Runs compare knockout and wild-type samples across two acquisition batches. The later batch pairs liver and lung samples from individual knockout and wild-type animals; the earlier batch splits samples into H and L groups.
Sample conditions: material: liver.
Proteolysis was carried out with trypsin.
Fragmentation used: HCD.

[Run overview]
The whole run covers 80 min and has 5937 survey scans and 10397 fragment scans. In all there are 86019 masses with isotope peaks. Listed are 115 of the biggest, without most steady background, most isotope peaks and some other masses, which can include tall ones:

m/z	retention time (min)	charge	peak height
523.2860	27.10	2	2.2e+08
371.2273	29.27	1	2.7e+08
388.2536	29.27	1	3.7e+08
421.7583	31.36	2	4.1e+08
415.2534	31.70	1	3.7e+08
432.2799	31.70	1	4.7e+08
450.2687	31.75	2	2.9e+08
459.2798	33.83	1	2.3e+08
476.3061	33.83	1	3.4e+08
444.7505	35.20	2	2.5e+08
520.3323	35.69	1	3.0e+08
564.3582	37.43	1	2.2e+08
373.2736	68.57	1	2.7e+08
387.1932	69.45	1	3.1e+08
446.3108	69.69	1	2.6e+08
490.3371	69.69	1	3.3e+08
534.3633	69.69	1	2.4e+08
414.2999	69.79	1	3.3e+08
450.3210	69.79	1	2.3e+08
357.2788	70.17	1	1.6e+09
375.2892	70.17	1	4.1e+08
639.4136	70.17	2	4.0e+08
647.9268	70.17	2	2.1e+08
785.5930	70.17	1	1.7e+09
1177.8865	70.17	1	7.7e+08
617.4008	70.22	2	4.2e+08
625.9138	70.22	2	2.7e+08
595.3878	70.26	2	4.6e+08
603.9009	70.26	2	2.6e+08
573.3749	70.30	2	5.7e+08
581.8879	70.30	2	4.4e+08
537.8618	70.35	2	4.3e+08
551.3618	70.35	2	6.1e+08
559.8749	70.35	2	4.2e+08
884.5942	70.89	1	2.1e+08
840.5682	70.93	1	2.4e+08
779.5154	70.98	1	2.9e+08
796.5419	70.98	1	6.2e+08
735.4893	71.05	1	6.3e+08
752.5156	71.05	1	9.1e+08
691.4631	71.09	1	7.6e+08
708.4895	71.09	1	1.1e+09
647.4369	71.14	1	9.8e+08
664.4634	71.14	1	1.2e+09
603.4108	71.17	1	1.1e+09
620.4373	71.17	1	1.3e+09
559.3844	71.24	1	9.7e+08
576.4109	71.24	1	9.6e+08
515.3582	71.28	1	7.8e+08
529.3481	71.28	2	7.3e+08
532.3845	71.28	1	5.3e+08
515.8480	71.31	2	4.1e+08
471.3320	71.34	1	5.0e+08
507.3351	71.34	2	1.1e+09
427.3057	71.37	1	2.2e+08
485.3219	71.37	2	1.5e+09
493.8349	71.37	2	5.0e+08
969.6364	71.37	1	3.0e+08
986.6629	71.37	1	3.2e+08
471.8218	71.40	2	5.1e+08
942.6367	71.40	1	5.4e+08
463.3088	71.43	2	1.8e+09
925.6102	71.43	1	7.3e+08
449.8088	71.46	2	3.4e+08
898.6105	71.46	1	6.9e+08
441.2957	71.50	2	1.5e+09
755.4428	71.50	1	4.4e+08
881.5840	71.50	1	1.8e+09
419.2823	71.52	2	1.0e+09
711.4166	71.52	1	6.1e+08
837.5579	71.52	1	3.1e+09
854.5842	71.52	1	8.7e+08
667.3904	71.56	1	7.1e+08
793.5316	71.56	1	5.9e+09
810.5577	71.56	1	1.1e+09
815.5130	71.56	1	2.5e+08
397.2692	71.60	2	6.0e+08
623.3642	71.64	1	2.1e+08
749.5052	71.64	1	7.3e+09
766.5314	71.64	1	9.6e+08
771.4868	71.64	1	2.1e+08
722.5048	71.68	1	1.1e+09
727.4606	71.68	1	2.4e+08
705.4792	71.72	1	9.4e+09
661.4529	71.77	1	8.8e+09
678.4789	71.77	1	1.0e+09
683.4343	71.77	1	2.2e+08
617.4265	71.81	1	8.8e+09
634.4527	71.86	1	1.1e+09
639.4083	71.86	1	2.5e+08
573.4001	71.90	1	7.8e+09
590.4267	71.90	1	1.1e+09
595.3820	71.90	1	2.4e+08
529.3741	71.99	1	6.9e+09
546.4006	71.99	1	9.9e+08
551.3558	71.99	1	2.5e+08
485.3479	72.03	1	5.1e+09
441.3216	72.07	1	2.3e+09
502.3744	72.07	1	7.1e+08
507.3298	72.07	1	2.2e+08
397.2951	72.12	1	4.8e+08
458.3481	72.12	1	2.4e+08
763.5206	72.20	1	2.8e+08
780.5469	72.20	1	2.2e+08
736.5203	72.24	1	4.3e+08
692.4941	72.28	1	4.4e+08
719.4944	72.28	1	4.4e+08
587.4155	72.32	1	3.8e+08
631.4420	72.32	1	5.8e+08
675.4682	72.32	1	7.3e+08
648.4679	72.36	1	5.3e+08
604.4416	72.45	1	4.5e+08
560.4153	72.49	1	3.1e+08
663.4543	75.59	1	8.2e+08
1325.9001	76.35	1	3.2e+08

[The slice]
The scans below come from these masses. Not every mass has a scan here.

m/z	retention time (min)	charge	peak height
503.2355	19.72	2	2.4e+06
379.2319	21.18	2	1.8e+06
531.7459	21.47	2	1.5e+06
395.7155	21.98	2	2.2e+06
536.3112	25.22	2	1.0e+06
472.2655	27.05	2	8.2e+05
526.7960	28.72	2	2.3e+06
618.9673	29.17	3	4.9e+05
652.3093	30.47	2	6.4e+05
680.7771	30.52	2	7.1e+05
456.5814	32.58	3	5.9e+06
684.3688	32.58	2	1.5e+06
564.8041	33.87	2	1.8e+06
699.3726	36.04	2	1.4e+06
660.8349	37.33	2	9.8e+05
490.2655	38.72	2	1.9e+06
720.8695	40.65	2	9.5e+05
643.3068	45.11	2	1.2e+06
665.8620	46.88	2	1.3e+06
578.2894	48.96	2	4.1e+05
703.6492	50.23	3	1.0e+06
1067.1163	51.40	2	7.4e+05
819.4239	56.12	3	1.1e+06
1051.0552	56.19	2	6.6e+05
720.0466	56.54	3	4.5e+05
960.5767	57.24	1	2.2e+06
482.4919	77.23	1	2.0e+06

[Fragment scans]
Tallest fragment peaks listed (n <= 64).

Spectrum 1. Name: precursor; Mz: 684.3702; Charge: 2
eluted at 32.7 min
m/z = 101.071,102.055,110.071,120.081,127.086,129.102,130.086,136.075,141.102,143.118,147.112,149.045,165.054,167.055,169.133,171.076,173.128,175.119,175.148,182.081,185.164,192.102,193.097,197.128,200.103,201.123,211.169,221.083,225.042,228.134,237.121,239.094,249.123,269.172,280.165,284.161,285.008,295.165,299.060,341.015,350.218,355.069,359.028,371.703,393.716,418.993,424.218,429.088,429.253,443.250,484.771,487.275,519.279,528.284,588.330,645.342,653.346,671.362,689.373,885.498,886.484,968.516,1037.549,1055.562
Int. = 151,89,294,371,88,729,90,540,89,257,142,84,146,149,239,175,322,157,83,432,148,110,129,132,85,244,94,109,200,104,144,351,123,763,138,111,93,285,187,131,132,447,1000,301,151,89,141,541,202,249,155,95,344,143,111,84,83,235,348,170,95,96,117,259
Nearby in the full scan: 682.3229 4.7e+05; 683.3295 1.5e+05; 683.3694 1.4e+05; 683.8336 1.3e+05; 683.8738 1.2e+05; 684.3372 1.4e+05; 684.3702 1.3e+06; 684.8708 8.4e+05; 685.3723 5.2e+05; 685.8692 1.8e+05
Marked peaks: immonium H at 110.07 | immonium Y at 136.08 | y1+ at 182.08 | a2+ at 185.16 | y2+ at 295.17 | b3+ at 350.22 | b7++ at 393.72 | b8++ at 443.25 | b9-H2O++ at 484.77 | b4+ at 487.28 | b10-H2O++ at 528.28 | b5+ at 588.33 | b6-H2O+ at 671.36 | b6+ at 689.37 | b8+ at 885.50 | b10-H2O+ at 1055.56
Best hit: VIHHTTPVTSLY (very high, 99%)

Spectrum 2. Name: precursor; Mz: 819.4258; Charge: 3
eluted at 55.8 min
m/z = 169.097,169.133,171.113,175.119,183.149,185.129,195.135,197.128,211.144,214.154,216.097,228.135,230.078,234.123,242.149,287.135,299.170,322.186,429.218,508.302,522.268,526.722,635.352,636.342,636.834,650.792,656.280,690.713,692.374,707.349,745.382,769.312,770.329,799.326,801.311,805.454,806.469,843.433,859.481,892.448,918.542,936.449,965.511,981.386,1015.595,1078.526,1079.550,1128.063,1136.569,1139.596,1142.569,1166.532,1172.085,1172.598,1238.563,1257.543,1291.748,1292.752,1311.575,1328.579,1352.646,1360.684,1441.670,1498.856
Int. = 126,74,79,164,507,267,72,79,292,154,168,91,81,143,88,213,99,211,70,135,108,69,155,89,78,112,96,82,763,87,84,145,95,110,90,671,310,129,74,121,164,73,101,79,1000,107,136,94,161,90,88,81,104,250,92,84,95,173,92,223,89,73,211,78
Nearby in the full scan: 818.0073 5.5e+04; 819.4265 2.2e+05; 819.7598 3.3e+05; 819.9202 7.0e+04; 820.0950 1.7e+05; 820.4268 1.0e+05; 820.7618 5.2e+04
Marked peaks: internal LG at 171.11 | y1+ at 175.12 | internal LP-CO at 183.15 | b2+ at 185.13 | internal LP at 211.14 | internal LN at 228.14 | internal ND at 230.08 | internal GLA at 242.15 | b3+ at 299.17 | y2+ at 322.19 | y9++ at 508.30 | y4+ at 522.27 | y5+ at 635.35 | b11-NH3++ at 656.28 | y6+ at 692.37 | y7+ at 805.45 | y8+ at 918.54 | y9+ at 1015.60 | y18++ at 1079.55 | y19-NH3++ at 1128.06 | y19++ at 1136.57 | y20++ at 1172.09 | y11+ at 1291.75 | b11-NH3+ at 1311.58 | b11+ at 1328.58 | b12+ at 1441.67
Best hit: IANDNSLNH[Carbamidomethyl]EYLPILGLAEFR (low, 55%); or IANDNSLNHE[Carbamidomethyl]YLPILGLAEFR (very low, 5%); or IAND[Carbamidomethyl]NSLNHEYLPILGLAEFR (very low, 5%)

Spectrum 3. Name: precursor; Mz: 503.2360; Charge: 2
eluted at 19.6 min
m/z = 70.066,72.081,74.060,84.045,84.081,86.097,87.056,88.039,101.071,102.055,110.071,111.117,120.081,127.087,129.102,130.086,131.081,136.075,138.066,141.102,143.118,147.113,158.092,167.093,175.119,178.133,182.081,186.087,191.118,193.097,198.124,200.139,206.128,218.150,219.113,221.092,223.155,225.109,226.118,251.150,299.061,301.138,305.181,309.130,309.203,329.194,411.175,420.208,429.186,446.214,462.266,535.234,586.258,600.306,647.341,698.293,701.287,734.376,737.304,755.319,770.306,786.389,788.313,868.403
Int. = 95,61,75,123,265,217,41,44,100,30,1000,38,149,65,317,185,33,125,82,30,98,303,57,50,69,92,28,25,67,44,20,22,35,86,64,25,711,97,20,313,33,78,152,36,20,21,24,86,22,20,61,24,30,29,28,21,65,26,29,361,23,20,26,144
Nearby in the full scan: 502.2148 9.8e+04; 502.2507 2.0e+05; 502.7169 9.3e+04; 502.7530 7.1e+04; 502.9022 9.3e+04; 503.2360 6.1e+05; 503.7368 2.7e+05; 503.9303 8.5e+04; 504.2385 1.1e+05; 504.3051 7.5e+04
Marked peaks: immonium K-NH3 at 84.08 | immonium L/I at 86.10 | immonium D at 88.04 | immonium H at 110.07 | y1-H2O+ at 129.10 | y1-NH3+ at 130.09 | immonium Y at 136.08 | y1+ at 147.11 | internal GY-CO at 193.10 | y2-H2O+ at 200.14 | y2+ at 218.15 | internal GY at 221.09 | a2+ at 223.16 | b2+ at 251.15 | y3+ at 305.18 | y4+ at 420.21 | y5+ at 535.23 | b5+ at 586.26 | y6+ at 698.29 | b6+ at 701.29 | y7-H2O+ at 737.30 | y7+ at 755.32 | b7-H2O+ at 770.31 | b7+ at 788.31 | y8+ at 868.40
Best hit: HIGYDDSAK (very high, 99%)

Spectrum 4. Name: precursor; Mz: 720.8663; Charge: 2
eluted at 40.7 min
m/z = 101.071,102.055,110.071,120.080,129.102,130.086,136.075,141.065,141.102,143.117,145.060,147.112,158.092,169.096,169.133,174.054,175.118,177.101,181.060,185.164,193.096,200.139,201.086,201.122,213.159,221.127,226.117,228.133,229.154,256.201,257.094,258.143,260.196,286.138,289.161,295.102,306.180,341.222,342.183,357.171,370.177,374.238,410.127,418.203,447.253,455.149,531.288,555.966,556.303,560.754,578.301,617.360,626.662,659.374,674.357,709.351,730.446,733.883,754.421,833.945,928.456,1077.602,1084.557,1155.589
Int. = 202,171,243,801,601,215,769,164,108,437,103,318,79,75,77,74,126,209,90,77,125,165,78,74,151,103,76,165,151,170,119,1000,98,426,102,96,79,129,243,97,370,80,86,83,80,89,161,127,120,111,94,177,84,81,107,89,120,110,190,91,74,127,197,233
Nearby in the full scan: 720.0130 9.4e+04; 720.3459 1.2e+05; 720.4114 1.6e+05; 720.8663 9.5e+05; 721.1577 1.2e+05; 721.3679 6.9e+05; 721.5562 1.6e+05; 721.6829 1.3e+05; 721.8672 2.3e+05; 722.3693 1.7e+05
Marked peaks: immonium H at 110.07 | y1-H2O+ at 129.10 | y1-NH3+ at 130.09 | a1+ at 145.06 | y1+ at 147.11 | y2-NH3+ at 229.15 | a2+ at 258.14 | b2+ at 286.14 | b3+ at 357.17 | y4+ at 447.25 | y11++ at 578.30 | y6+ at 617.36 | y7+ at 754.42 | y10+ at 1084.56 | y11+ at 1155.59
Best hit: [Carbamidomethyl]-DLAGC[Carbamidomethyl]IHGLSNVK (low, 60%); or D[Carbamidomethyl]LAGC[Carbamidomethyl]IHGLSNVK (very low, 5%)

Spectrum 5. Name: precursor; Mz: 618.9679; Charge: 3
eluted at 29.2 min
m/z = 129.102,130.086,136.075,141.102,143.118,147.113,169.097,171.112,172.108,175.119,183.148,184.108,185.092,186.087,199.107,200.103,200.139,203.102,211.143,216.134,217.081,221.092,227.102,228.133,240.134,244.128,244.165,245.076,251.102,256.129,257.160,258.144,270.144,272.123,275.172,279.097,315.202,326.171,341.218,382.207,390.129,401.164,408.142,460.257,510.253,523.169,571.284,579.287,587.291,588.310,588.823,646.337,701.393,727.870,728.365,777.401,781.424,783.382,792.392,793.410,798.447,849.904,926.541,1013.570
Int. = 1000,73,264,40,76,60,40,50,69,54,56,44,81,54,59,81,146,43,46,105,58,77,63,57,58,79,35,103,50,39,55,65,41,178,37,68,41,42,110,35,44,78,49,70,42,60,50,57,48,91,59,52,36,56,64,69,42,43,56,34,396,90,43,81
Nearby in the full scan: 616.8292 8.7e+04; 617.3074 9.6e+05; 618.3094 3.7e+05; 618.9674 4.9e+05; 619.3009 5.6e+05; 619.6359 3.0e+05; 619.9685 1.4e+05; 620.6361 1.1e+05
Marked peaks: a1+ at 129.10 | y1-NH3+ at 130.09 | immonium Y at 136.08 | y1+ at 147.11 | internal PI-CO at 183.15 | internal QG at 186.09 | internal PI at 211.14 | internal SK at 216.13 | internal DE-CO at 217.08 | a2+ at 244.13 | internal DE at 245.08 | internal YS at 251.10 | y2-H2O+ at 257.16 | y2-NH3+ at 258.14 | b2+ at 272.12 | y2+ at 275.17 | internal YD at 279.10 | internal DEY-H2O at 390.13 | b3+ at 401.16 | internal DEY at 408.14 | y4+ at 460.26 | internal DEYD at 523.17 | y5-NH3+ at 571.28 | y5+ at 588.31 | y10++ at 588.82 | y11++ at 646.34 | y6+ at 701.39 | y12++ at 727.87 | y12++ iso1 at 728.37 | y7-NH3+ at 781.42 | y13-H2O++ at 783.38 | y13++ at 792.39 | y7+ at 798.45 | y14++ at 849.90 | y8+ at 926.54 | y9+ at 1013.57
Best hit: [Carbamidomethyl]-VDEYDYSKPIQGQQK (high, 85%)

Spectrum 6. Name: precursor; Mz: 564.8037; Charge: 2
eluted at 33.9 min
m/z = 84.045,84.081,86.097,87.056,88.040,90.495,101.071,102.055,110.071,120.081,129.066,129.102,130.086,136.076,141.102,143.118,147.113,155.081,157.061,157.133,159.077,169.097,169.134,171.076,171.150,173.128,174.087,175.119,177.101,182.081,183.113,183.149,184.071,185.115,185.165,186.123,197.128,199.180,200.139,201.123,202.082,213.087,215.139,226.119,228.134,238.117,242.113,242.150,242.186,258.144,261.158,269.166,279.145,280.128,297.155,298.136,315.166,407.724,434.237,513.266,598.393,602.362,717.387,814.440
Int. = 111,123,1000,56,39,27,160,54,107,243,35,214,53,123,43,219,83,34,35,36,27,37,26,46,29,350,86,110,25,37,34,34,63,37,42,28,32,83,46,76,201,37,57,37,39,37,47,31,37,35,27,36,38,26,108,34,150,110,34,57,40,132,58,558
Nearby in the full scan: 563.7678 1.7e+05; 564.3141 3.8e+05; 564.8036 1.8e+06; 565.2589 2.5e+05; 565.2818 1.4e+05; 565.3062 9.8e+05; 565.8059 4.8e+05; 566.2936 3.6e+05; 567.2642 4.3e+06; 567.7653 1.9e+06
Marked peaks: immonium Q-NH3 at 84.05 | immonium L/I at 86.10 | a1+ at 87.06 | immonium D at 88.04 | immonium Q at 101.07 | internal SL-CO at 173.13 | a2+ at 174.09 | y1+ at 175.12 | internal SL-H2O at 183.11 | b2-H2O+ at 184.07 | internal VQ-CO at 200.14 | internal SL at 201.12 | b2+ at 202.08 | internal PD at 213.09 | internal VQ at 228.13 | internal QI at 242.15 | b3-H2O+ at 297.16 | b3-NH3+ at 298.14 | b3+ at 315.17 | y7++ at 407.72 | y5+ at 602.36 | y6+ at 717.39 | y7+ at 814.44
Best hit: NSLPDSVQIR (very high, 99%)

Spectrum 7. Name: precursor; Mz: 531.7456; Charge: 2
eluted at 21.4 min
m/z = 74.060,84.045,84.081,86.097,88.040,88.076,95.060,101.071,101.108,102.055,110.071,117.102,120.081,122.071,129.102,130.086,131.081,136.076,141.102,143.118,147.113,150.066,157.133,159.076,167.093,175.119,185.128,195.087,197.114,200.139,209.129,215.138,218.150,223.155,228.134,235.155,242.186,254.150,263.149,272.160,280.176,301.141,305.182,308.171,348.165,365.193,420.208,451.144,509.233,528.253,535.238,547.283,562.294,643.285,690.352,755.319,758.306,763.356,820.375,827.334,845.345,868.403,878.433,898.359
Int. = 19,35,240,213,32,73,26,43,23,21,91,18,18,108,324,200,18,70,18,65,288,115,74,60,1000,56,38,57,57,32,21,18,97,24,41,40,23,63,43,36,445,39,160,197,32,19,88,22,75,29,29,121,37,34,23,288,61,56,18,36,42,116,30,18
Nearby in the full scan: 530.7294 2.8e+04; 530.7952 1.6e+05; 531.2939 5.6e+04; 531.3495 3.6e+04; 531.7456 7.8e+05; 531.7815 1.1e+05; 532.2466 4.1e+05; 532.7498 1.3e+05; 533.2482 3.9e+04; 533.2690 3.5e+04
Compared with scan 3, this peptide measures about 57.02 Da heavier. Recurring here: that scan's y1+, y2+, y3+, y4+, y5+, y7+ and y8+. Shifted by that mass: scan 3's b2+ to 308.17, b5+ to 643.29, b6+ to 758.31, b7+ to 845.35.
Marked peaks: immonium K-NH3 at 84.08 | immonium L/I at 86.10 | immonium D at 88.04 | immonium K at 101.11 | immonium H at 110.07 | y1-H2O+ at 129.10 | y1-NH3+ at 130.09 | internal SA-CO at 131.08 | immonium Y at 136.08 | y1+ at 147.11 | internal SA at 159.08 | a1+ at 167.09 | b1+ at 195.09 | y2-H2O+ at 200.14 | y2+ at 218.15 | a2+ at 280.18 | y3+ at 305.18 | b2+ at 308.17 | b3+ at 365.19 | y4+ at 420.21 | internal GYDD at 451.14 | b4+ at 528.25 | y5+ at 535.24 | b5+ at 643.29 | y7+ at 755.32 | b6+ at 758.31 | b7-H2O+ at 827.33 | b7+ at 845.35 | y8+ at 868.40
Best hit: [Carbamidomethyl]-HIGYDDSAK (moderate, 65%); or H[Carbamidomethyl]IGYDDSAK (very low, 25%)

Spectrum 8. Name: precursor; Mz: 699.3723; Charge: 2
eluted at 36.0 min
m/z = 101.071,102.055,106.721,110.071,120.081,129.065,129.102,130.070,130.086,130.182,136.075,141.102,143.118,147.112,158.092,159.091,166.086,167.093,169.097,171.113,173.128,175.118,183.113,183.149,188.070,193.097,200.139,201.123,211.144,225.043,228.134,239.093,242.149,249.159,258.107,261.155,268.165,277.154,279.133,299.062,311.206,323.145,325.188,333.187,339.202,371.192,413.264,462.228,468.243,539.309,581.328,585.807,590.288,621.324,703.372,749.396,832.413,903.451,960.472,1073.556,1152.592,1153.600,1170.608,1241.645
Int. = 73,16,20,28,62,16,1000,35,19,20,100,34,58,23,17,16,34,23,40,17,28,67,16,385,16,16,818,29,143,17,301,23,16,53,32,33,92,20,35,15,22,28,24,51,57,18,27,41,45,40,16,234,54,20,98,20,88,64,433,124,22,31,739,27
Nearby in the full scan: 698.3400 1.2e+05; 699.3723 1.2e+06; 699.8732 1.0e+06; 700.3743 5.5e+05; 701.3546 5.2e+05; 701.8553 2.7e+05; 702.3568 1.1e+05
Marked peaks: immonium Q at 101.07 | immonium E at 102.06 | internal GA at 129.07 | a1+ at 129.10 | internal AP-CO at 141.10 | internal LG-CO at 143.12 | y1-NH3+ at 158.09 | internal AP at 169.10 | internal LG at 171.11 | y1+ at 175.12 | internal PL-CO at 183.15 | a2+ at 200.14 | internal PL at 211.14 | b2+ at 228.13 | internal LQ at 242.15 | internal QE at 258.11 | internal PLG at 268.17 | b3+ at 325.19 | y3+ at 333.19 | internal APLG at 339.20 | internal ELQ at 371.19 | y4+ at 462.23 | internal PLGAE at 468.24 | internal PLGAEL at 581.33 | y11++ at 585.81 | y5+ at 590.29 | y12++ at 621.32 | y6+ at 703.37 | y7+ at 832.41 | y8+ at 903.45 | y9+ at 960.47 | y10+ at 1073.56 | b11+ at 1152.59 | b11+ iso1 at 1153.60 | y11+ at 1170.61 | y12+ at 1241.65
Best hit: [Carbamidomethyl]-VAPLGAELQESAR (moderate, 80%)

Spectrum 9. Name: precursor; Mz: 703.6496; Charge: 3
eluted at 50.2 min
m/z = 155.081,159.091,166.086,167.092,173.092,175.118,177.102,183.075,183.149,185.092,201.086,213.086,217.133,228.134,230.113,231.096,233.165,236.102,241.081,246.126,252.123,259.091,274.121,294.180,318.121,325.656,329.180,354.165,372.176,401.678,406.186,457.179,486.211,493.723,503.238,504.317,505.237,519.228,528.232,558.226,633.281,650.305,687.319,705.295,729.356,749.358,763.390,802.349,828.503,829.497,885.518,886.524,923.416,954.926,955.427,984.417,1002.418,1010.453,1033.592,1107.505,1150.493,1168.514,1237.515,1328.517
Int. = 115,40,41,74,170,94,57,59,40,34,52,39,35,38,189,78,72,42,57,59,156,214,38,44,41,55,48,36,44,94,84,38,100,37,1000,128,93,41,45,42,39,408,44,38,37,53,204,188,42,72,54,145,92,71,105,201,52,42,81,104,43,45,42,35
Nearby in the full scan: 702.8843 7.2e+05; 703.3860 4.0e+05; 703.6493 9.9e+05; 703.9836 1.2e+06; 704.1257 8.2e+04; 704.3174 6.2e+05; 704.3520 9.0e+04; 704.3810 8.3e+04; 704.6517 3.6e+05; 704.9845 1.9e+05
Marked peaks: a2+ at 173.09 | y1+ at 175.12 | b2-H2O+ at 183.08 | internal PS at 185.09 | b2+ at 201.09 | internal DP at 213.09 | internal C[Carbamidomethyl]L-CO at 246.13 | y4++ at 252.12 | internal C[Carbamidomethyl]L at 274.12 | y2-NH3+ at 318.12 | y5++ at 325.66 | y3+ at 406.19 | internal H[Carbamidomethyl]FD at 457.18 | y4-NH3+ at 486.21 | y4+ at 503.24 | internal TH[Carbamidomethyl]FD at 558.23 | y5-NH3+ at 633.28 | y5+ at 650.31 | internal PFTH[Carbamidomethyl]F at 687.32 | y6+ at 763.39 | internal PFTH[Carbamidomethyl]FD at 802.35 | y7+ at 923.42 | y15++ at 954.93 | y15++ iso1 at 955.43 | b8-H2O+ at 984.42 | y8+ at 1010.45 | y9+ at 1107.51
Best hit: EAPFTH[Carbamidomethyl]FDPSC[Carbamidomethyl]LFPAC[Carbamidomethyl]R (low, 60%); or EAPFTHFD[Carbamidomethyl]PSC[Carbamidomethyl]LFPAC[Carbamidomethyl]R (very low, 5%)

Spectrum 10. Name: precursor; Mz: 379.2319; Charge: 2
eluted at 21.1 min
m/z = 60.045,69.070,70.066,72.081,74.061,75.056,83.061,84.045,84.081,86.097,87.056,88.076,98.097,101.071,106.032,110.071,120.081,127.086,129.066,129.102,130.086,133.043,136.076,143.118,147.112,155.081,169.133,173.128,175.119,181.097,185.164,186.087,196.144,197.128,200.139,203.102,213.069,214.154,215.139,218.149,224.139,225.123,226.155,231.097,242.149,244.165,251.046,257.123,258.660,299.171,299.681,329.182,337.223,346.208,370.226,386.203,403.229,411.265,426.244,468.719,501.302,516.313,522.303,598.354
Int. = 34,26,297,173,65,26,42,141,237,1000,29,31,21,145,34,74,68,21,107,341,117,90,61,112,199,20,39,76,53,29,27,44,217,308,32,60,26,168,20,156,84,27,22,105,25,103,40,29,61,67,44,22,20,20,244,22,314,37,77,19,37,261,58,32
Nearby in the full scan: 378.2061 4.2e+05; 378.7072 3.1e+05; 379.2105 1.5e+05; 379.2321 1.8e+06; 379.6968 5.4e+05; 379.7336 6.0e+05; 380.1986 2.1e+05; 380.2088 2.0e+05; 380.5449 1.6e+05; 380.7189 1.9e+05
Marked peaks: immonium Q-NH3 at 84.05 | immonium K-NH3 at 84.08 | immonium L/I at 86.10 | a1+ at 101.07 | y1-H2O+ at 129.10 | y1-NH3+ at 130.09 | y1+ at 147.11 | internal GQ at 186.09 | y2-H2O+ at 200.14 | a2+ at 214.15 | y2+ at 218.15 | b2-H2O+ at 224.14 | b2-NH3+ at 225.12 | b2+ at 242.15 | internal GQA at 257.12 | y5++ at 258.66 | internal LGQ at 299.17 | y3-NH3+ at 329.18 | b3-H2O+ at 337.22 | y3+ at 346.21 | precursor-H2O++ at 370.23 | y4-NH3+ at 386.20 | y4+ at 403.23 | y5+ at 516.31 | b5-H2O+ at 522.30
Best hit: QILGQAK (low, 50%); or QIIGQAK (low, 50%)

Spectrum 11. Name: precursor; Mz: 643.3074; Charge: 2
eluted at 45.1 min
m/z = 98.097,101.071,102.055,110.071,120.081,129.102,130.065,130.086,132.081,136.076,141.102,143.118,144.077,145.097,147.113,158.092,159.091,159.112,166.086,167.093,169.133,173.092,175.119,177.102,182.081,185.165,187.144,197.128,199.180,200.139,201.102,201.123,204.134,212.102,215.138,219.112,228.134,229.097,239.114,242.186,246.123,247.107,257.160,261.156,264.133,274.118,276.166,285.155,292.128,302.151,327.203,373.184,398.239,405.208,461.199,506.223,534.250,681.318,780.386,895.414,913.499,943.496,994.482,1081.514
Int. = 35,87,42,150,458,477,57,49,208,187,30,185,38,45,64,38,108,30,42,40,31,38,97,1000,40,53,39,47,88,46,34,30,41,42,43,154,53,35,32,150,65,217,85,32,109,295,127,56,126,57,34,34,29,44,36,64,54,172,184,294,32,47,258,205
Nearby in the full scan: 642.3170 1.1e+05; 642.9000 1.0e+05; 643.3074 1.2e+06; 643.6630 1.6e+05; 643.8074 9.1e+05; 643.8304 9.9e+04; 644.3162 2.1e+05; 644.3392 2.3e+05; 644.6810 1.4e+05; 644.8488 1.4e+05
Marked peaks: immonium E at 102.06 | immonium F at 120.08 | y1-NH3+ at 158.09 | y1+ at 175.12 | a1+ at 177.10 | a2+ at 264.13 | b2-H2O+ at 274.12 | y2+ at 276.17 | b2+ at 292.13 | b3-H2O+ at 373.18 | y3+ at 405.21 | b4+ at 506.22 | y4+ at 534.25 | y5+ at 681.32 | y6+ at 780.39 | y7+ at 895.41 | y8+ at 994.48 | y9+ at 1081.51
Best hit: [Carbamidomethyl]-FSVDVFEETR (high, 85%)

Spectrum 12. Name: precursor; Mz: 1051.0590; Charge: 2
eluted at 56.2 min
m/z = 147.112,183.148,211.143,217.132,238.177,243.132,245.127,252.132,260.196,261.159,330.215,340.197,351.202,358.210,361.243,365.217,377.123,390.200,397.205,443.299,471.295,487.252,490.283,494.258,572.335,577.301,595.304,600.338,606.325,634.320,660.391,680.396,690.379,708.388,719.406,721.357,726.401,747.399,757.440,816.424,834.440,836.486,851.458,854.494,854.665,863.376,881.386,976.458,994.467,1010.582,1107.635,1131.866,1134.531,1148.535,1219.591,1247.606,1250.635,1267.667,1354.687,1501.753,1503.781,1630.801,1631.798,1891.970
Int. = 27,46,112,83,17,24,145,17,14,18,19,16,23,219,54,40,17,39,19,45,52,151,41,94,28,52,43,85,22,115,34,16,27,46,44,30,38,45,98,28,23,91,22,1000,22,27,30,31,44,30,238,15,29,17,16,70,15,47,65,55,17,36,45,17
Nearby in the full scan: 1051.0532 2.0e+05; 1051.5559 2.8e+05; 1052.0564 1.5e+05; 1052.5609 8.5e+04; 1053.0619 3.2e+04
Marked peaks: y1+ at 147.11 | a2+ at 183.15 | b2+ at 211.14 | internal PF-CO at 217.13 | internal LE at 243.13 | internal PF at 245.13 | internal PPG at 252.13 | y2+ at 260.20 | internal FL at 261.16 | a3+ at 330.22 | b3-H2O+ at 340.20 | internal PGVP at 351.20 | b3+ at 358.21 | y3+ at 361.24 | internal PPGL at 365.22 | internal FLE at 390.20 | internal PGLE at 397.21 | a4+ at 443.30 | b4+ at 471.30 | internal PFLE at 487.25 | y4+ at 490.28 | internal PPGLE at 494.26 | internal PPGLET at 595.30 | b5+ at 600.34 | internal PFLEF at 634.32 | y6+ at 660.39 | a6+ at 719.41 | b6+ at 747.40 | y7+ at 757.44 | b7-H2O+ at 816.42 | b7+ at 834.44 | y8-H2O+ at 836.49 | y8+ at 854.49 | b8-H2O+ at 976.46 | b8+ at 994.47 | y10+ at 1010.58 | y11+ at 1107.64 | b10+ at 1148.54 | b11+ at 1247.61 | y12-NH3+ at 1250.64 | y12+ at 1267.67 | y13+ at 1354.69 | y14+ at 1501.75 | y15+ at 1630.80 | y15+ iso1 at 1631.80
Best hit: IPFLEFSC[Carbamidomethyl]PGVPPGLETLK (very high, 99%)

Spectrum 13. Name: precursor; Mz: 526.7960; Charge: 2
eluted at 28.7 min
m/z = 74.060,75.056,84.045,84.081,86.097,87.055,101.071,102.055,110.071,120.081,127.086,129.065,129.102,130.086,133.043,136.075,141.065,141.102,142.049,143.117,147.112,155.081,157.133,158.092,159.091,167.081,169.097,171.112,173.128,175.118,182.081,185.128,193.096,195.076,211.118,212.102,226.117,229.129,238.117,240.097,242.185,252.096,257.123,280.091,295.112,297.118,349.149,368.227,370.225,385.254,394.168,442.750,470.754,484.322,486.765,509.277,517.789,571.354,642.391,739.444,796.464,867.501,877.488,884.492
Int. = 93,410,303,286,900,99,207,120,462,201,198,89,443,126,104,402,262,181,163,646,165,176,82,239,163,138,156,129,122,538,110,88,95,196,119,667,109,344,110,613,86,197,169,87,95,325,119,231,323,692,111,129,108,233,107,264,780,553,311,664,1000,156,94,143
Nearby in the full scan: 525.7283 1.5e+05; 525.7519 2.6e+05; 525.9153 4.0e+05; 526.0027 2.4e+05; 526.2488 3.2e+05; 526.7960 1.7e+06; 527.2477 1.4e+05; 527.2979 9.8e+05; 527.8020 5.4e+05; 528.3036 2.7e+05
Marked peaks: immonium Q-NH3 at 84.05 | immonium L/I at 86.10 | immonium Q at 101.07 | internal GP-CO at 127.09 | internal AG at 129.07 | internal PA-CO at 141.10 | internal GP at 155.08 | a1+ at 158.09 | internal PA at 169.10 | y1+ at 175.12 | internal AGP at 226.12 | a2+ at 229.13 | b2-NH3+ at 240.10 | b2+ at 257.12 | b3-NH3+ at 297.12 | y3-NH3+ at 368.23 | y7++ at 370.23 | y3+ at 385.25 | b4-NH3+ at 394.17 | y4+ at 484.32 | precursor-H2O++ at 517.79 | y5+ at 571.35 | y6+ at 642.39 | y7+ at 739.44 | y8+ at 796.46 | y9+ at 867.50
Best hit: [Carbamidomethyl]-QAGPASVPLR (moderate, 65%)

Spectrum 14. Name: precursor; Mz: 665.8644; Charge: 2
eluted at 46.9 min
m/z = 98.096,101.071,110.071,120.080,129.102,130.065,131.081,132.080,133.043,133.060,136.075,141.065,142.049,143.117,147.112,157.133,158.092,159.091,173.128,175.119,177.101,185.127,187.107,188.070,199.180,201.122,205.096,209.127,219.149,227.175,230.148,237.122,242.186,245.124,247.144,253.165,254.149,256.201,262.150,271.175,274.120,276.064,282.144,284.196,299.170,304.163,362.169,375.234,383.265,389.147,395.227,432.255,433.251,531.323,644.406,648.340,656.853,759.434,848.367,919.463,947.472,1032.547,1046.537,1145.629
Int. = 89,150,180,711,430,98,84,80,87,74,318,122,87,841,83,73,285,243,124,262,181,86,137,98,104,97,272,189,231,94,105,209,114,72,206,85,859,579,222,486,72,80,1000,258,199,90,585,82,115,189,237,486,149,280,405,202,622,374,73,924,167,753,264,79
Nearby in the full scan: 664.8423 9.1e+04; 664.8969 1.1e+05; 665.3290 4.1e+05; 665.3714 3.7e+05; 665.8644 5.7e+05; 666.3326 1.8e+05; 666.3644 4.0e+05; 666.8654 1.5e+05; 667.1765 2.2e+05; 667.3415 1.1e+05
Marked peaks: immonium Q at 101.07 | immonium C(cam) at 133.04 | a1+ at 158.09 | internal IS-CO at 173.13 | y1+ at 175.12 | internal LL-CO at 199.18 | internal IS at 201.12 | internal LL at 227.18 | y2-NH3+ at 245.12 | y2+ at 262.15 | a2+ at 271.18 | internal LC[Carbamidomethyl] at 274.12 | internal C[Carbamidomethyl]D at 276.06 | b2-NH3+ at 282.14 | b2+ at 299.17 | y3+ at 375.23 | internal LVGI at 383.27 | internal LC[Carbamidomethyl]D at 389.15 | b3-NH3+ at 395.23 | y4+ at 432.26 | y5+ at 531.32 | y6+ at 644.41 | precursor-H2O++ at 656.85 | y7+ at 759.43 | y8+ at 919.46 | y9+ at 1032.55 | y10+ at 1145.63
Best hit: [Carbamidomethyl]-QLLC[Carbamidomethyl]DLVGISR (moderate, 75%)

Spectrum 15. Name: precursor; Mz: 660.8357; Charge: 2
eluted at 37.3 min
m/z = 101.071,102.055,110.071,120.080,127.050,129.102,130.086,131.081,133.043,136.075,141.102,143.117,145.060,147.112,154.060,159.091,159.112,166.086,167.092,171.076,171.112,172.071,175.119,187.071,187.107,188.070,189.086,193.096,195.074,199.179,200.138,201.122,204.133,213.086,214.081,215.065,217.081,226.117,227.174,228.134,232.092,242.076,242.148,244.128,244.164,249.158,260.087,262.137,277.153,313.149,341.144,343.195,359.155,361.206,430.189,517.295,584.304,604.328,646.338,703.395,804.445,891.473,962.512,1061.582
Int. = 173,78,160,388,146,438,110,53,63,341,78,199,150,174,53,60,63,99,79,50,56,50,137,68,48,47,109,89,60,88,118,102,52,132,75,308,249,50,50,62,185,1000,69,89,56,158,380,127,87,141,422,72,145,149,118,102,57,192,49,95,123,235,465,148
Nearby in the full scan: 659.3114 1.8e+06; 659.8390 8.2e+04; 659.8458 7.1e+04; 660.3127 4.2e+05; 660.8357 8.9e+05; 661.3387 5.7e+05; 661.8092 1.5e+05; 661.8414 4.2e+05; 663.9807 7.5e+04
Marked peaks: y1-H2O+ at 129.10 | y1-NH3+ at 130.09 | internal VA-CO at 143.12 | a1+ at 145.06 | y1+ at 147.11 | internal SV-CO at 159.11 | internal ST-H2O at 171.08 | internal VA at 171.11 | internal SV at 187.11 | internal ST at 189.09 | internal TV at 201.12 | a2+ at 232.09 | b2-H2O+ at 242.08 | y2-H2O+ at 244.13 | b2+ at 260.09 | y2+ at 262.14 | b3-H2O+ at 341.14 | y3-H2O+ at 343.20 | b3+ at 359.16 | y3+ at 361.21 | b4+ at 430.19 | y5+ at 517.30 | y6+ at 604.33 | y7+ at 703.40 | y8+ at 804.45 | y9+ at 891.47 | y10+ at 962.51 | y11+ at 1061.58
Best hit: [Carbamidomethyl]-DSVASTVSGVVDK (moderate, 70%)

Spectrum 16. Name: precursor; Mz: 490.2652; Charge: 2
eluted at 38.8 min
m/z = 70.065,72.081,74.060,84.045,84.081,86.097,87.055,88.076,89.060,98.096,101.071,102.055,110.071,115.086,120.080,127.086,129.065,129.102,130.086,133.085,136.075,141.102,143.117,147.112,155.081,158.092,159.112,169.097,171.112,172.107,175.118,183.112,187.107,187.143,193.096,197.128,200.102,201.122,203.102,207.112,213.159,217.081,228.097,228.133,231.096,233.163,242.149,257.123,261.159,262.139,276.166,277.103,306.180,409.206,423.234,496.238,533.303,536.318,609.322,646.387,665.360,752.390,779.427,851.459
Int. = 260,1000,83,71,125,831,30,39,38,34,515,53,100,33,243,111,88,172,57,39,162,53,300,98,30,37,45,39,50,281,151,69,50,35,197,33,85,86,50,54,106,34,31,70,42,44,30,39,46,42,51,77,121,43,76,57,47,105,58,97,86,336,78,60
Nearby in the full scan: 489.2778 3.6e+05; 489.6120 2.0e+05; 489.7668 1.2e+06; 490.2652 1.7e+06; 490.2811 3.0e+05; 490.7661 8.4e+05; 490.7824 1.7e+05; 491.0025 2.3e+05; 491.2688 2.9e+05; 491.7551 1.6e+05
Marked peaks: immonium V at 72.08 | immonium T at 74.06 | immonium E-H2O at 84.05 | immonium L/I at 86.10 | a2+ at 101.07 | immonium E at 102.06 | immonium F at 120.08 | b2+ at 129.07 | internal AV-CO at 143.12 | y1-NH3+ at 158.09 | internal VS-CO at 159.11 | internal VS-H2O at 169.10 | internal AV at 171.11 | y1+ at 175.12 | internal VS at 187.11 | internal SE at 217.08 | b3+ at 228.13 | internal LF-CO at 233.16 | internal LF at 261.16 | y2+ at 276.17 | y3+ at 423.23 | y4+ at 536.32 | y5+ at 665.36 | y6+ at 752.39 | y7+ at 851.46
Best hit: GAVSELFTR (very high, 99%)

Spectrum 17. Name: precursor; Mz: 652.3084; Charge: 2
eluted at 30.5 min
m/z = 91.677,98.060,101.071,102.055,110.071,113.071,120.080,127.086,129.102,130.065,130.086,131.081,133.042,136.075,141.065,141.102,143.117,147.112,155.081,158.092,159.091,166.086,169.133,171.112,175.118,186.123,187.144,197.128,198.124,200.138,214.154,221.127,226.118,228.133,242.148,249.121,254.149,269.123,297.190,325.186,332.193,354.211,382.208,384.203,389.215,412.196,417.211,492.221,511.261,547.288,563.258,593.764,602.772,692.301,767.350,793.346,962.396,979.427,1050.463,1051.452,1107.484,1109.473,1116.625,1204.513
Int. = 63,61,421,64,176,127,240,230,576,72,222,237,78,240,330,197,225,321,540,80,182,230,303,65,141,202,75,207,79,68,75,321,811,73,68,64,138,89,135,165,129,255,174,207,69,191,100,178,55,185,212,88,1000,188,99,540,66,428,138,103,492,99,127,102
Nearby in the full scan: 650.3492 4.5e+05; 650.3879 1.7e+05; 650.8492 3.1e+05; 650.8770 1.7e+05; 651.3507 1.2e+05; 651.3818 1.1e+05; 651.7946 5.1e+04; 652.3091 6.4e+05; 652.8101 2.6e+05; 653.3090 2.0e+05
Marked peaks: immonium Q at 101.07 | immonium E at 102.06 | y1-H2O+ at 129.10 | y1-NH3+ at 130.09 | immonium C(cam) at 133.04 | y1+ at 147.11 | immonium W at 159.09 | a2+ at 169.13 | b2+ at 197.13 | internal PGA at 226.12 | b3+ at 254.15 | a4+ at 297.19 | b4+ at 325.19 | y3+ at 332.19 | internal PGAW at 412.20 | y4+ at 492.22 | b5+ at 511.26 | y5+ at 563.26 | y11-H2O++ at 593.76 | y11++ at 602.77 | y6+ at 692.30 | y7+ at 793.35 | y8-NH3+ at 962.40 | y8+ at 979.43 | y9+ at 1050.46 | y10+ at 1107.48
Best hit: VPGAWTEAC[Carbamidomethyl]GQK (very high, 99%)

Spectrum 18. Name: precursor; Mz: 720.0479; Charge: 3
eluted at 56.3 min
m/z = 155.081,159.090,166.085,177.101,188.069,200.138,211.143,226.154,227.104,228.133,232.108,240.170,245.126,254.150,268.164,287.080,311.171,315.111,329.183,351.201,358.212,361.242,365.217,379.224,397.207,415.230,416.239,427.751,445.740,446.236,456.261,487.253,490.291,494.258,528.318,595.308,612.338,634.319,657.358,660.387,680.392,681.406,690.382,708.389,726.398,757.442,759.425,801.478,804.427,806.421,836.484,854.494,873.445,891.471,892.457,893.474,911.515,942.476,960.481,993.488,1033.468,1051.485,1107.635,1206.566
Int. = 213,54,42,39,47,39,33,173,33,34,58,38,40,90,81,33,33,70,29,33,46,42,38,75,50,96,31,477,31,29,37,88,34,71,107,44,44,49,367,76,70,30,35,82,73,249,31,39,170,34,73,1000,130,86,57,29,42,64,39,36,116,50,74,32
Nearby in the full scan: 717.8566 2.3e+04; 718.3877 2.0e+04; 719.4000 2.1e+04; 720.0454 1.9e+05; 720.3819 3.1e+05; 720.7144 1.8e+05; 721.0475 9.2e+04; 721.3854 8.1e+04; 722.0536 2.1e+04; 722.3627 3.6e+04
Relative to scan 12, this peptide measures about 57.02 Da heavier. Recurring here: scan 12's y3+, y4+, y6+, y7+, y8+ and y11+. Shifted by that mass: that scan's b2+ to 268.16, b3+ to 415.23, b4+ to 528.32, b5+ to 657.36, b6+ to 804.43.
Marked peaks: internal PG at 155.08 | a2+ at 240.17 | internal PF at 245.13 | internal PGV at 254.15 | b2+ at 268.16 | internal C[Carbamidomethyl]PG at 315.11 | internal PGVP at 351.20 | internal PFL at 358.21 | y3+ at 361.24 | internal PPGL at 365.22 | y7++ at 379.22 | internal PGLE at 397.21 | b3+ at 415.23 | y8++ at 427.75 | internal PFLE at 487.25 | y4+ at 490.29 | internal PPGLE at 494.26 | b4+ at 528.32 | internal PPGLET at 595.31 | internal PFLEF at 634.32 | b5+ at 657.36 | y6+ at 660.39 | y7+ at 757.44 | b6+ at 804.43 | y8-H2O+ at 836.48 | y8+ at 854.49 | b7-H2O+ at 873.45 | b8-H2O+ at 1033.47 | b8+ at 1051.49 | y11+ at 1107.64
Best hit: [Carbamidomethyl]-IPFLEFSC[Carbamidomethyl]PGVPPGLETLK (moderate, 75%)

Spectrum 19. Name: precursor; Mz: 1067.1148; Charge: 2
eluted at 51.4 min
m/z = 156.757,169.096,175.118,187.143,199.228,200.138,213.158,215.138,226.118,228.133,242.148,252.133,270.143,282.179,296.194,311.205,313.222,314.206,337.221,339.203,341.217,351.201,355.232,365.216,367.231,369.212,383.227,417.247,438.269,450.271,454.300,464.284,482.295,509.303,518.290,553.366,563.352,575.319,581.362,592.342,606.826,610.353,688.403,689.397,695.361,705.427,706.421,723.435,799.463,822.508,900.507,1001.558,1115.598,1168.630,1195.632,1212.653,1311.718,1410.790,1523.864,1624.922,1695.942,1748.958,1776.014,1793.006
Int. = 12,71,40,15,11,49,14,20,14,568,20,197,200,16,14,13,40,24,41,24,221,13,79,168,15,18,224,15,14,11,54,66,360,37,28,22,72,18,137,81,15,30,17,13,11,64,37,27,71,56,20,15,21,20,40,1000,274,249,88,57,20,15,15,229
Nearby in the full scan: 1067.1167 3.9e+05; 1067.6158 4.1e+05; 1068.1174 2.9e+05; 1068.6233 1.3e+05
Marked peaks: internal PA at 169.10 | y1+ at 175.12 | internal TI-CO at 187.14 | a2+ at 200.14 | internal IV at 213.16 | internal TI at 215.14 | b2+ at 228.13 | internal PAT-H2O at 252.13 | internal PAT at 270.14 | internal IPA at 282.18 | internal VVP at 296.19 | a3+ at 313.22 | internal TIV at 314.21 | internal GIPA at 339.20 | b3+ at 341.22 | internal IPAT at 383.23 | y3+ at 417.25 | b4+ at 438.27 | internal PATIV at 482.30 | b5+ at 509.30 | y4+ at 518.29 | internal PATIVV at 581.36 | b6-H2O+ at 592.34 | y11++ at 606.83 | b6+ at 610.35 | b7-H2O+ at 705.43 | b7+ at 723.44 | y7+ at 799.46 | b8+ at 822.51 | y8+ at 900.51 | y9+ at 1001.56 | y10+ at 1115.60 | y11-NH3+ at 1195.63 | y11+ at 1212.65 | y12+ at 1311.72 | y13+ at 1410.79 | y14+ at 1523.86 | y15+ at 1624.92 | y16+ at 1695.94 | y17+ at 1793.01
Best hit: [Carbamidomethyl]-LGIPATIVVPNTTPALTIER (moderate, 75%)

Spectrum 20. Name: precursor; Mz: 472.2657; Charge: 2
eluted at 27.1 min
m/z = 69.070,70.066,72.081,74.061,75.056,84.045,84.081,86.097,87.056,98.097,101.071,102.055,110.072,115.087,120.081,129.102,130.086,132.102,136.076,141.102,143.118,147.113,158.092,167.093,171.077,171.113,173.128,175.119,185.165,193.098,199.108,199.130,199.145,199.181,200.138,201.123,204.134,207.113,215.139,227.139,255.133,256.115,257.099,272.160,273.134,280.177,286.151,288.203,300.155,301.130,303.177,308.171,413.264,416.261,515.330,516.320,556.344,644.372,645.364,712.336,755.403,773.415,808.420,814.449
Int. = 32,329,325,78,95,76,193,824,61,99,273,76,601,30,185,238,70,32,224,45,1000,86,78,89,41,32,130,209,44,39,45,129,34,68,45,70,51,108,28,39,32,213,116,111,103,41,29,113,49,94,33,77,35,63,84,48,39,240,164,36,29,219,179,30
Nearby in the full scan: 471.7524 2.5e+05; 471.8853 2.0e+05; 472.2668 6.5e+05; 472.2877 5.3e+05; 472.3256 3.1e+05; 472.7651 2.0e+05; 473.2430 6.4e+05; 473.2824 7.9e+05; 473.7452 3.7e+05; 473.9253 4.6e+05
Marked peaks: immonium V at 72.08 | immonium E-H2O at 84.05 | immonium L/I at 86.10 | immonium Q at 101.07 | immonium E at 102.06 | a1+ at 143.12 | y1-NH3+ at 158.09 | b1+ at 171.11 | y1+ at 175.12 | a2+ at 272.16 | y2-NH3+ at 286.15 | b2+ at 300.16 | y2+ at 303.18 | y3+ at 416.26 | y4+ at 515.33 | y5+ at 644.37 | y6-H2O+ at 755.40 | y6+ at 773.42
Best hit: [Carbamidomethyl]-IEEVIQR (high, 85%)

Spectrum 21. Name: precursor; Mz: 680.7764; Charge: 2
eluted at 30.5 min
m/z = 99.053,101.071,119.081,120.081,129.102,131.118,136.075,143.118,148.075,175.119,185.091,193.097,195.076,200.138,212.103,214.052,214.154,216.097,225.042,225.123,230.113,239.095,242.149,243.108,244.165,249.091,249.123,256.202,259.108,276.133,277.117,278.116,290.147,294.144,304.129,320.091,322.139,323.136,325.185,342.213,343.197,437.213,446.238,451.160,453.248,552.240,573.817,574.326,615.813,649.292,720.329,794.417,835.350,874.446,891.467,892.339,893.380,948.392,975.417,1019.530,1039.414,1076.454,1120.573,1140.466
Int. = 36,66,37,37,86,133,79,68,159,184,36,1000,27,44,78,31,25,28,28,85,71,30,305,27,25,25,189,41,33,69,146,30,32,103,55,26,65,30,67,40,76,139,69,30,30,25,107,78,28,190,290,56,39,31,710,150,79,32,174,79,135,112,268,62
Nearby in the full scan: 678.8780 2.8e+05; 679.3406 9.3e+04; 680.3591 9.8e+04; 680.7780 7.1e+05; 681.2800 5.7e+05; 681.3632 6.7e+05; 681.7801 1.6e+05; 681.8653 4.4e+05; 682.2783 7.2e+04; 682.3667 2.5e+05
Marked peaks: immonium F at 120.08 | immonium Y at 136.08 | y1+ at 175.12 | a1+ at 193.10 | y2+ at 290.15 | a2+ at 294.14 | b2-H2O+ at 304.13 | internal M[Oxidation]GD at 320.09 | b2+ at 322.14 | y3+ at 437.21 | b3-H2O+ at 451.16 | y4+ at 552.24 | y5+ at 649.29 | y6+ at 720.33 | y7+ at 835.35 | y9-CH4SO+ at 975.42 | y9+ at 1039.41 | y10+ at 1140.47
Best hit: [Carbamidomethyl]-YTM[Oxidation]GDAPDFDR (high, 85%)

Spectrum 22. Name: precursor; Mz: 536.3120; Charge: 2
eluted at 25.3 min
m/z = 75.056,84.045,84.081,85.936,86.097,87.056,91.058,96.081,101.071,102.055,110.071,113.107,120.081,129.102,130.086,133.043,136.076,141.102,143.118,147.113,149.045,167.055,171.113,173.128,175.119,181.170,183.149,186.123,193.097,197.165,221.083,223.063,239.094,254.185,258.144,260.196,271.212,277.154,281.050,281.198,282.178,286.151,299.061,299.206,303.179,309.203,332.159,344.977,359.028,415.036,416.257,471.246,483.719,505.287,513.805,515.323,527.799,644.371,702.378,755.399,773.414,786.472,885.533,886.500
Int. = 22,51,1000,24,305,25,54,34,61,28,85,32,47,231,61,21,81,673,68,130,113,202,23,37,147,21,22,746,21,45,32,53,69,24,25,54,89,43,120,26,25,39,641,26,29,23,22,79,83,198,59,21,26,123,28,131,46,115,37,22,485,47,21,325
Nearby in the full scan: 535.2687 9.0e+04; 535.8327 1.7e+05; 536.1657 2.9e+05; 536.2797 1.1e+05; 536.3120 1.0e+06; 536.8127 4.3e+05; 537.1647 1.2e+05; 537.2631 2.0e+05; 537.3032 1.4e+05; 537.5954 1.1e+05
Compared with scan 20, the neutral mass is about 128.09 Da heavier. Recurring here: that scan's y1+, y2+, y3+, y4+, y5+ and y6+. Shifted by that mass: scan 20's b1+ to 299.21 (b2+ here).
Marked peaks: immonium E-H2O at 84.05 | immonium K-NH3 at 84.08 | immonium L/I at 86.10 | immonium Q at 101.07 | immonium E at 102.06 | y1+ at 175.12 | b1+ at 186.12 | a2+ at 271.21 | b2-H2O+ at 281.20 | b2-NH3+ at 282.18 | y2-NH3+ at 286.15 | b2+ at 299.21 | y2+ at 303.18 | y3+ at 416.26 | internal IEEV at 471.25 | y4+ at 515.32 | precursor-NH3++ at 527.80 | y5+ at 644.37 | y6-H2O+ at 755.40 | y6+ at 773.41 | y7+ at 886.50
Best hit: [Carbamidomethyl]-KIEEVIQR (high, 85%); or K[Carbamidomethyl]IEEVIQR (very low, 5%)

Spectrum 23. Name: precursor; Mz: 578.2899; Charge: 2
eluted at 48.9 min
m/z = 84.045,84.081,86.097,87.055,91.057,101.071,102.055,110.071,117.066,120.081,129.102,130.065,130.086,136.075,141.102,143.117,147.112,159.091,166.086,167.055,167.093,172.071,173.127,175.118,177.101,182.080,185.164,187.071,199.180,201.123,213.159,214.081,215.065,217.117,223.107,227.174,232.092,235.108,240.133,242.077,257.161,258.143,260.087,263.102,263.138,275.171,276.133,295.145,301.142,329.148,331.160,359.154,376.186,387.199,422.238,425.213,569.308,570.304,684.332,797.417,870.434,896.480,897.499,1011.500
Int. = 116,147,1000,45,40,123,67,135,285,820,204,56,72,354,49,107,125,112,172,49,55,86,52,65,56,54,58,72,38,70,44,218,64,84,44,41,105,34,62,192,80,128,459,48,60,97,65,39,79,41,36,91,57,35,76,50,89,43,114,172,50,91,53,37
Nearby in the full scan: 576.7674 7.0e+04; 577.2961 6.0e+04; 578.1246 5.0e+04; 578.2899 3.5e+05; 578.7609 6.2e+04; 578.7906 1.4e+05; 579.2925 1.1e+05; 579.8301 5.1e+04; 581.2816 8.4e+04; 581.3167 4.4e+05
Marked peaks: immonium Q-NH3 at 84.05 | immonium K-NH3 at 84.08 | immonium L/I at 86.10 | immonium Q at 101.07 | a1+ at 117.07 | immonium F at 120.08 | y1-H2O+ at 129.10 | y1-NH3+ at 130.09 | y1+ at 147.11 | internal VL-CO at 185.16 | internal VL at 213.16 | a2+ at 232.09 | internal DF-CO at 235.11 | b2-H2O+ at 242.08 | y2-H2O+ at 257.16 | y2-NH3+ at 258.14 | b2+ at 260.09 | internal DF at 263.10 | y2+ at 275.17 | internal FQ at 276.13 | internal FF at 295.15 | a3+ at 331.16 | b3+ at 359.15 | internal LDF at 376.19 | y3+ at 422.24 | y4+ at 569.31 | y5+ at 684.33 | y6+ at 797.42 | y7+ at 896.48
Best hit: [Carbamidomethyl]-SDVLDFFQK (moderate, 70%)

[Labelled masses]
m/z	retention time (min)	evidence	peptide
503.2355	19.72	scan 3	HIGYDDSAK
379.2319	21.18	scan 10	QILGQAK (I or L uncertain)
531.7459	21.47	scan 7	[Carbamidomethyl]-HIGYDDSAK (site uncertain)
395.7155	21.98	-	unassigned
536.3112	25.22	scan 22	[Carbamidomethyl]-KIEEVIQR (site uncertain)
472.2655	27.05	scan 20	[Carbamidomethyl]-IEEVIQR
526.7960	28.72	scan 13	[Carbamidomethyl]-QAGPASVPLR (uncertain)
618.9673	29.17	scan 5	[Carbamidomethyl]-VDEYDYSKPIQGQQK
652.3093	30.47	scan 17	VPGAWTEAC[Carbamidomethyl]GQK
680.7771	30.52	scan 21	[Carbamidomethyl]-YTM[Oxidation]GDAPDFDR
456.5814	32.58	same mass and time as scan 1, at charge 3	VIHHTTPVTSLY
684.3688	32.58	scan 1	VIHHTTPVTSLY
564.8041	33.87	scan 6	NSLPDSVQIR
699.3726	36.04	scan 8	[Carbamidomethyl]-VAPLGAELQESAR (uncertain)
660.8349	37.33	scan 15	[Carbamidomethyl]-DSVASTVSGVVDK (uncertain)
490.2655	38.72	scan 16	GAVSELFTR
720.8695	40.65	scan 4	[Carbamidomethyl]-DLAGC[Carbamidomethyl]IHGLSNVK (uncertain)
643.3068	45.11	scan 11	[Carbamidomethyl]-FSVDVFEETR
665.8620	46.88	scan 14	[Carbamidomethyl]-QLLC[Carbamidomethyl]DLVGISR (uncertain)
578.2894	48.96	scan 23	[Carbamidomethyl]-SDVLDFFQK (uncertain)
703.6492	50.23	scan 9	EAPFTH[Carbamidomethyl]FDPSC[Carbamidomethyl]LFPAC[Carbamidomethyl]R (uncertain)
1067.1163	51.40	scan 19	[Carbamidomethyl]-LGIPATIVVPNTTPALTIER (uncertain)
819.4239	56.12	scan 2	IANDNSLNH[Carbamidomethyl]EYLPILGLAEFR (uncertain)
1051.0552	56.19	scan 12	IPFLEFSC[Carbamidomethyl]PGVPPGLETLK
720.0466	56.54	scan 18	[Carbamidomethyl]-IPFLEFSC[Carbamidomethyl]PGVPPGLETLK (uncertain)
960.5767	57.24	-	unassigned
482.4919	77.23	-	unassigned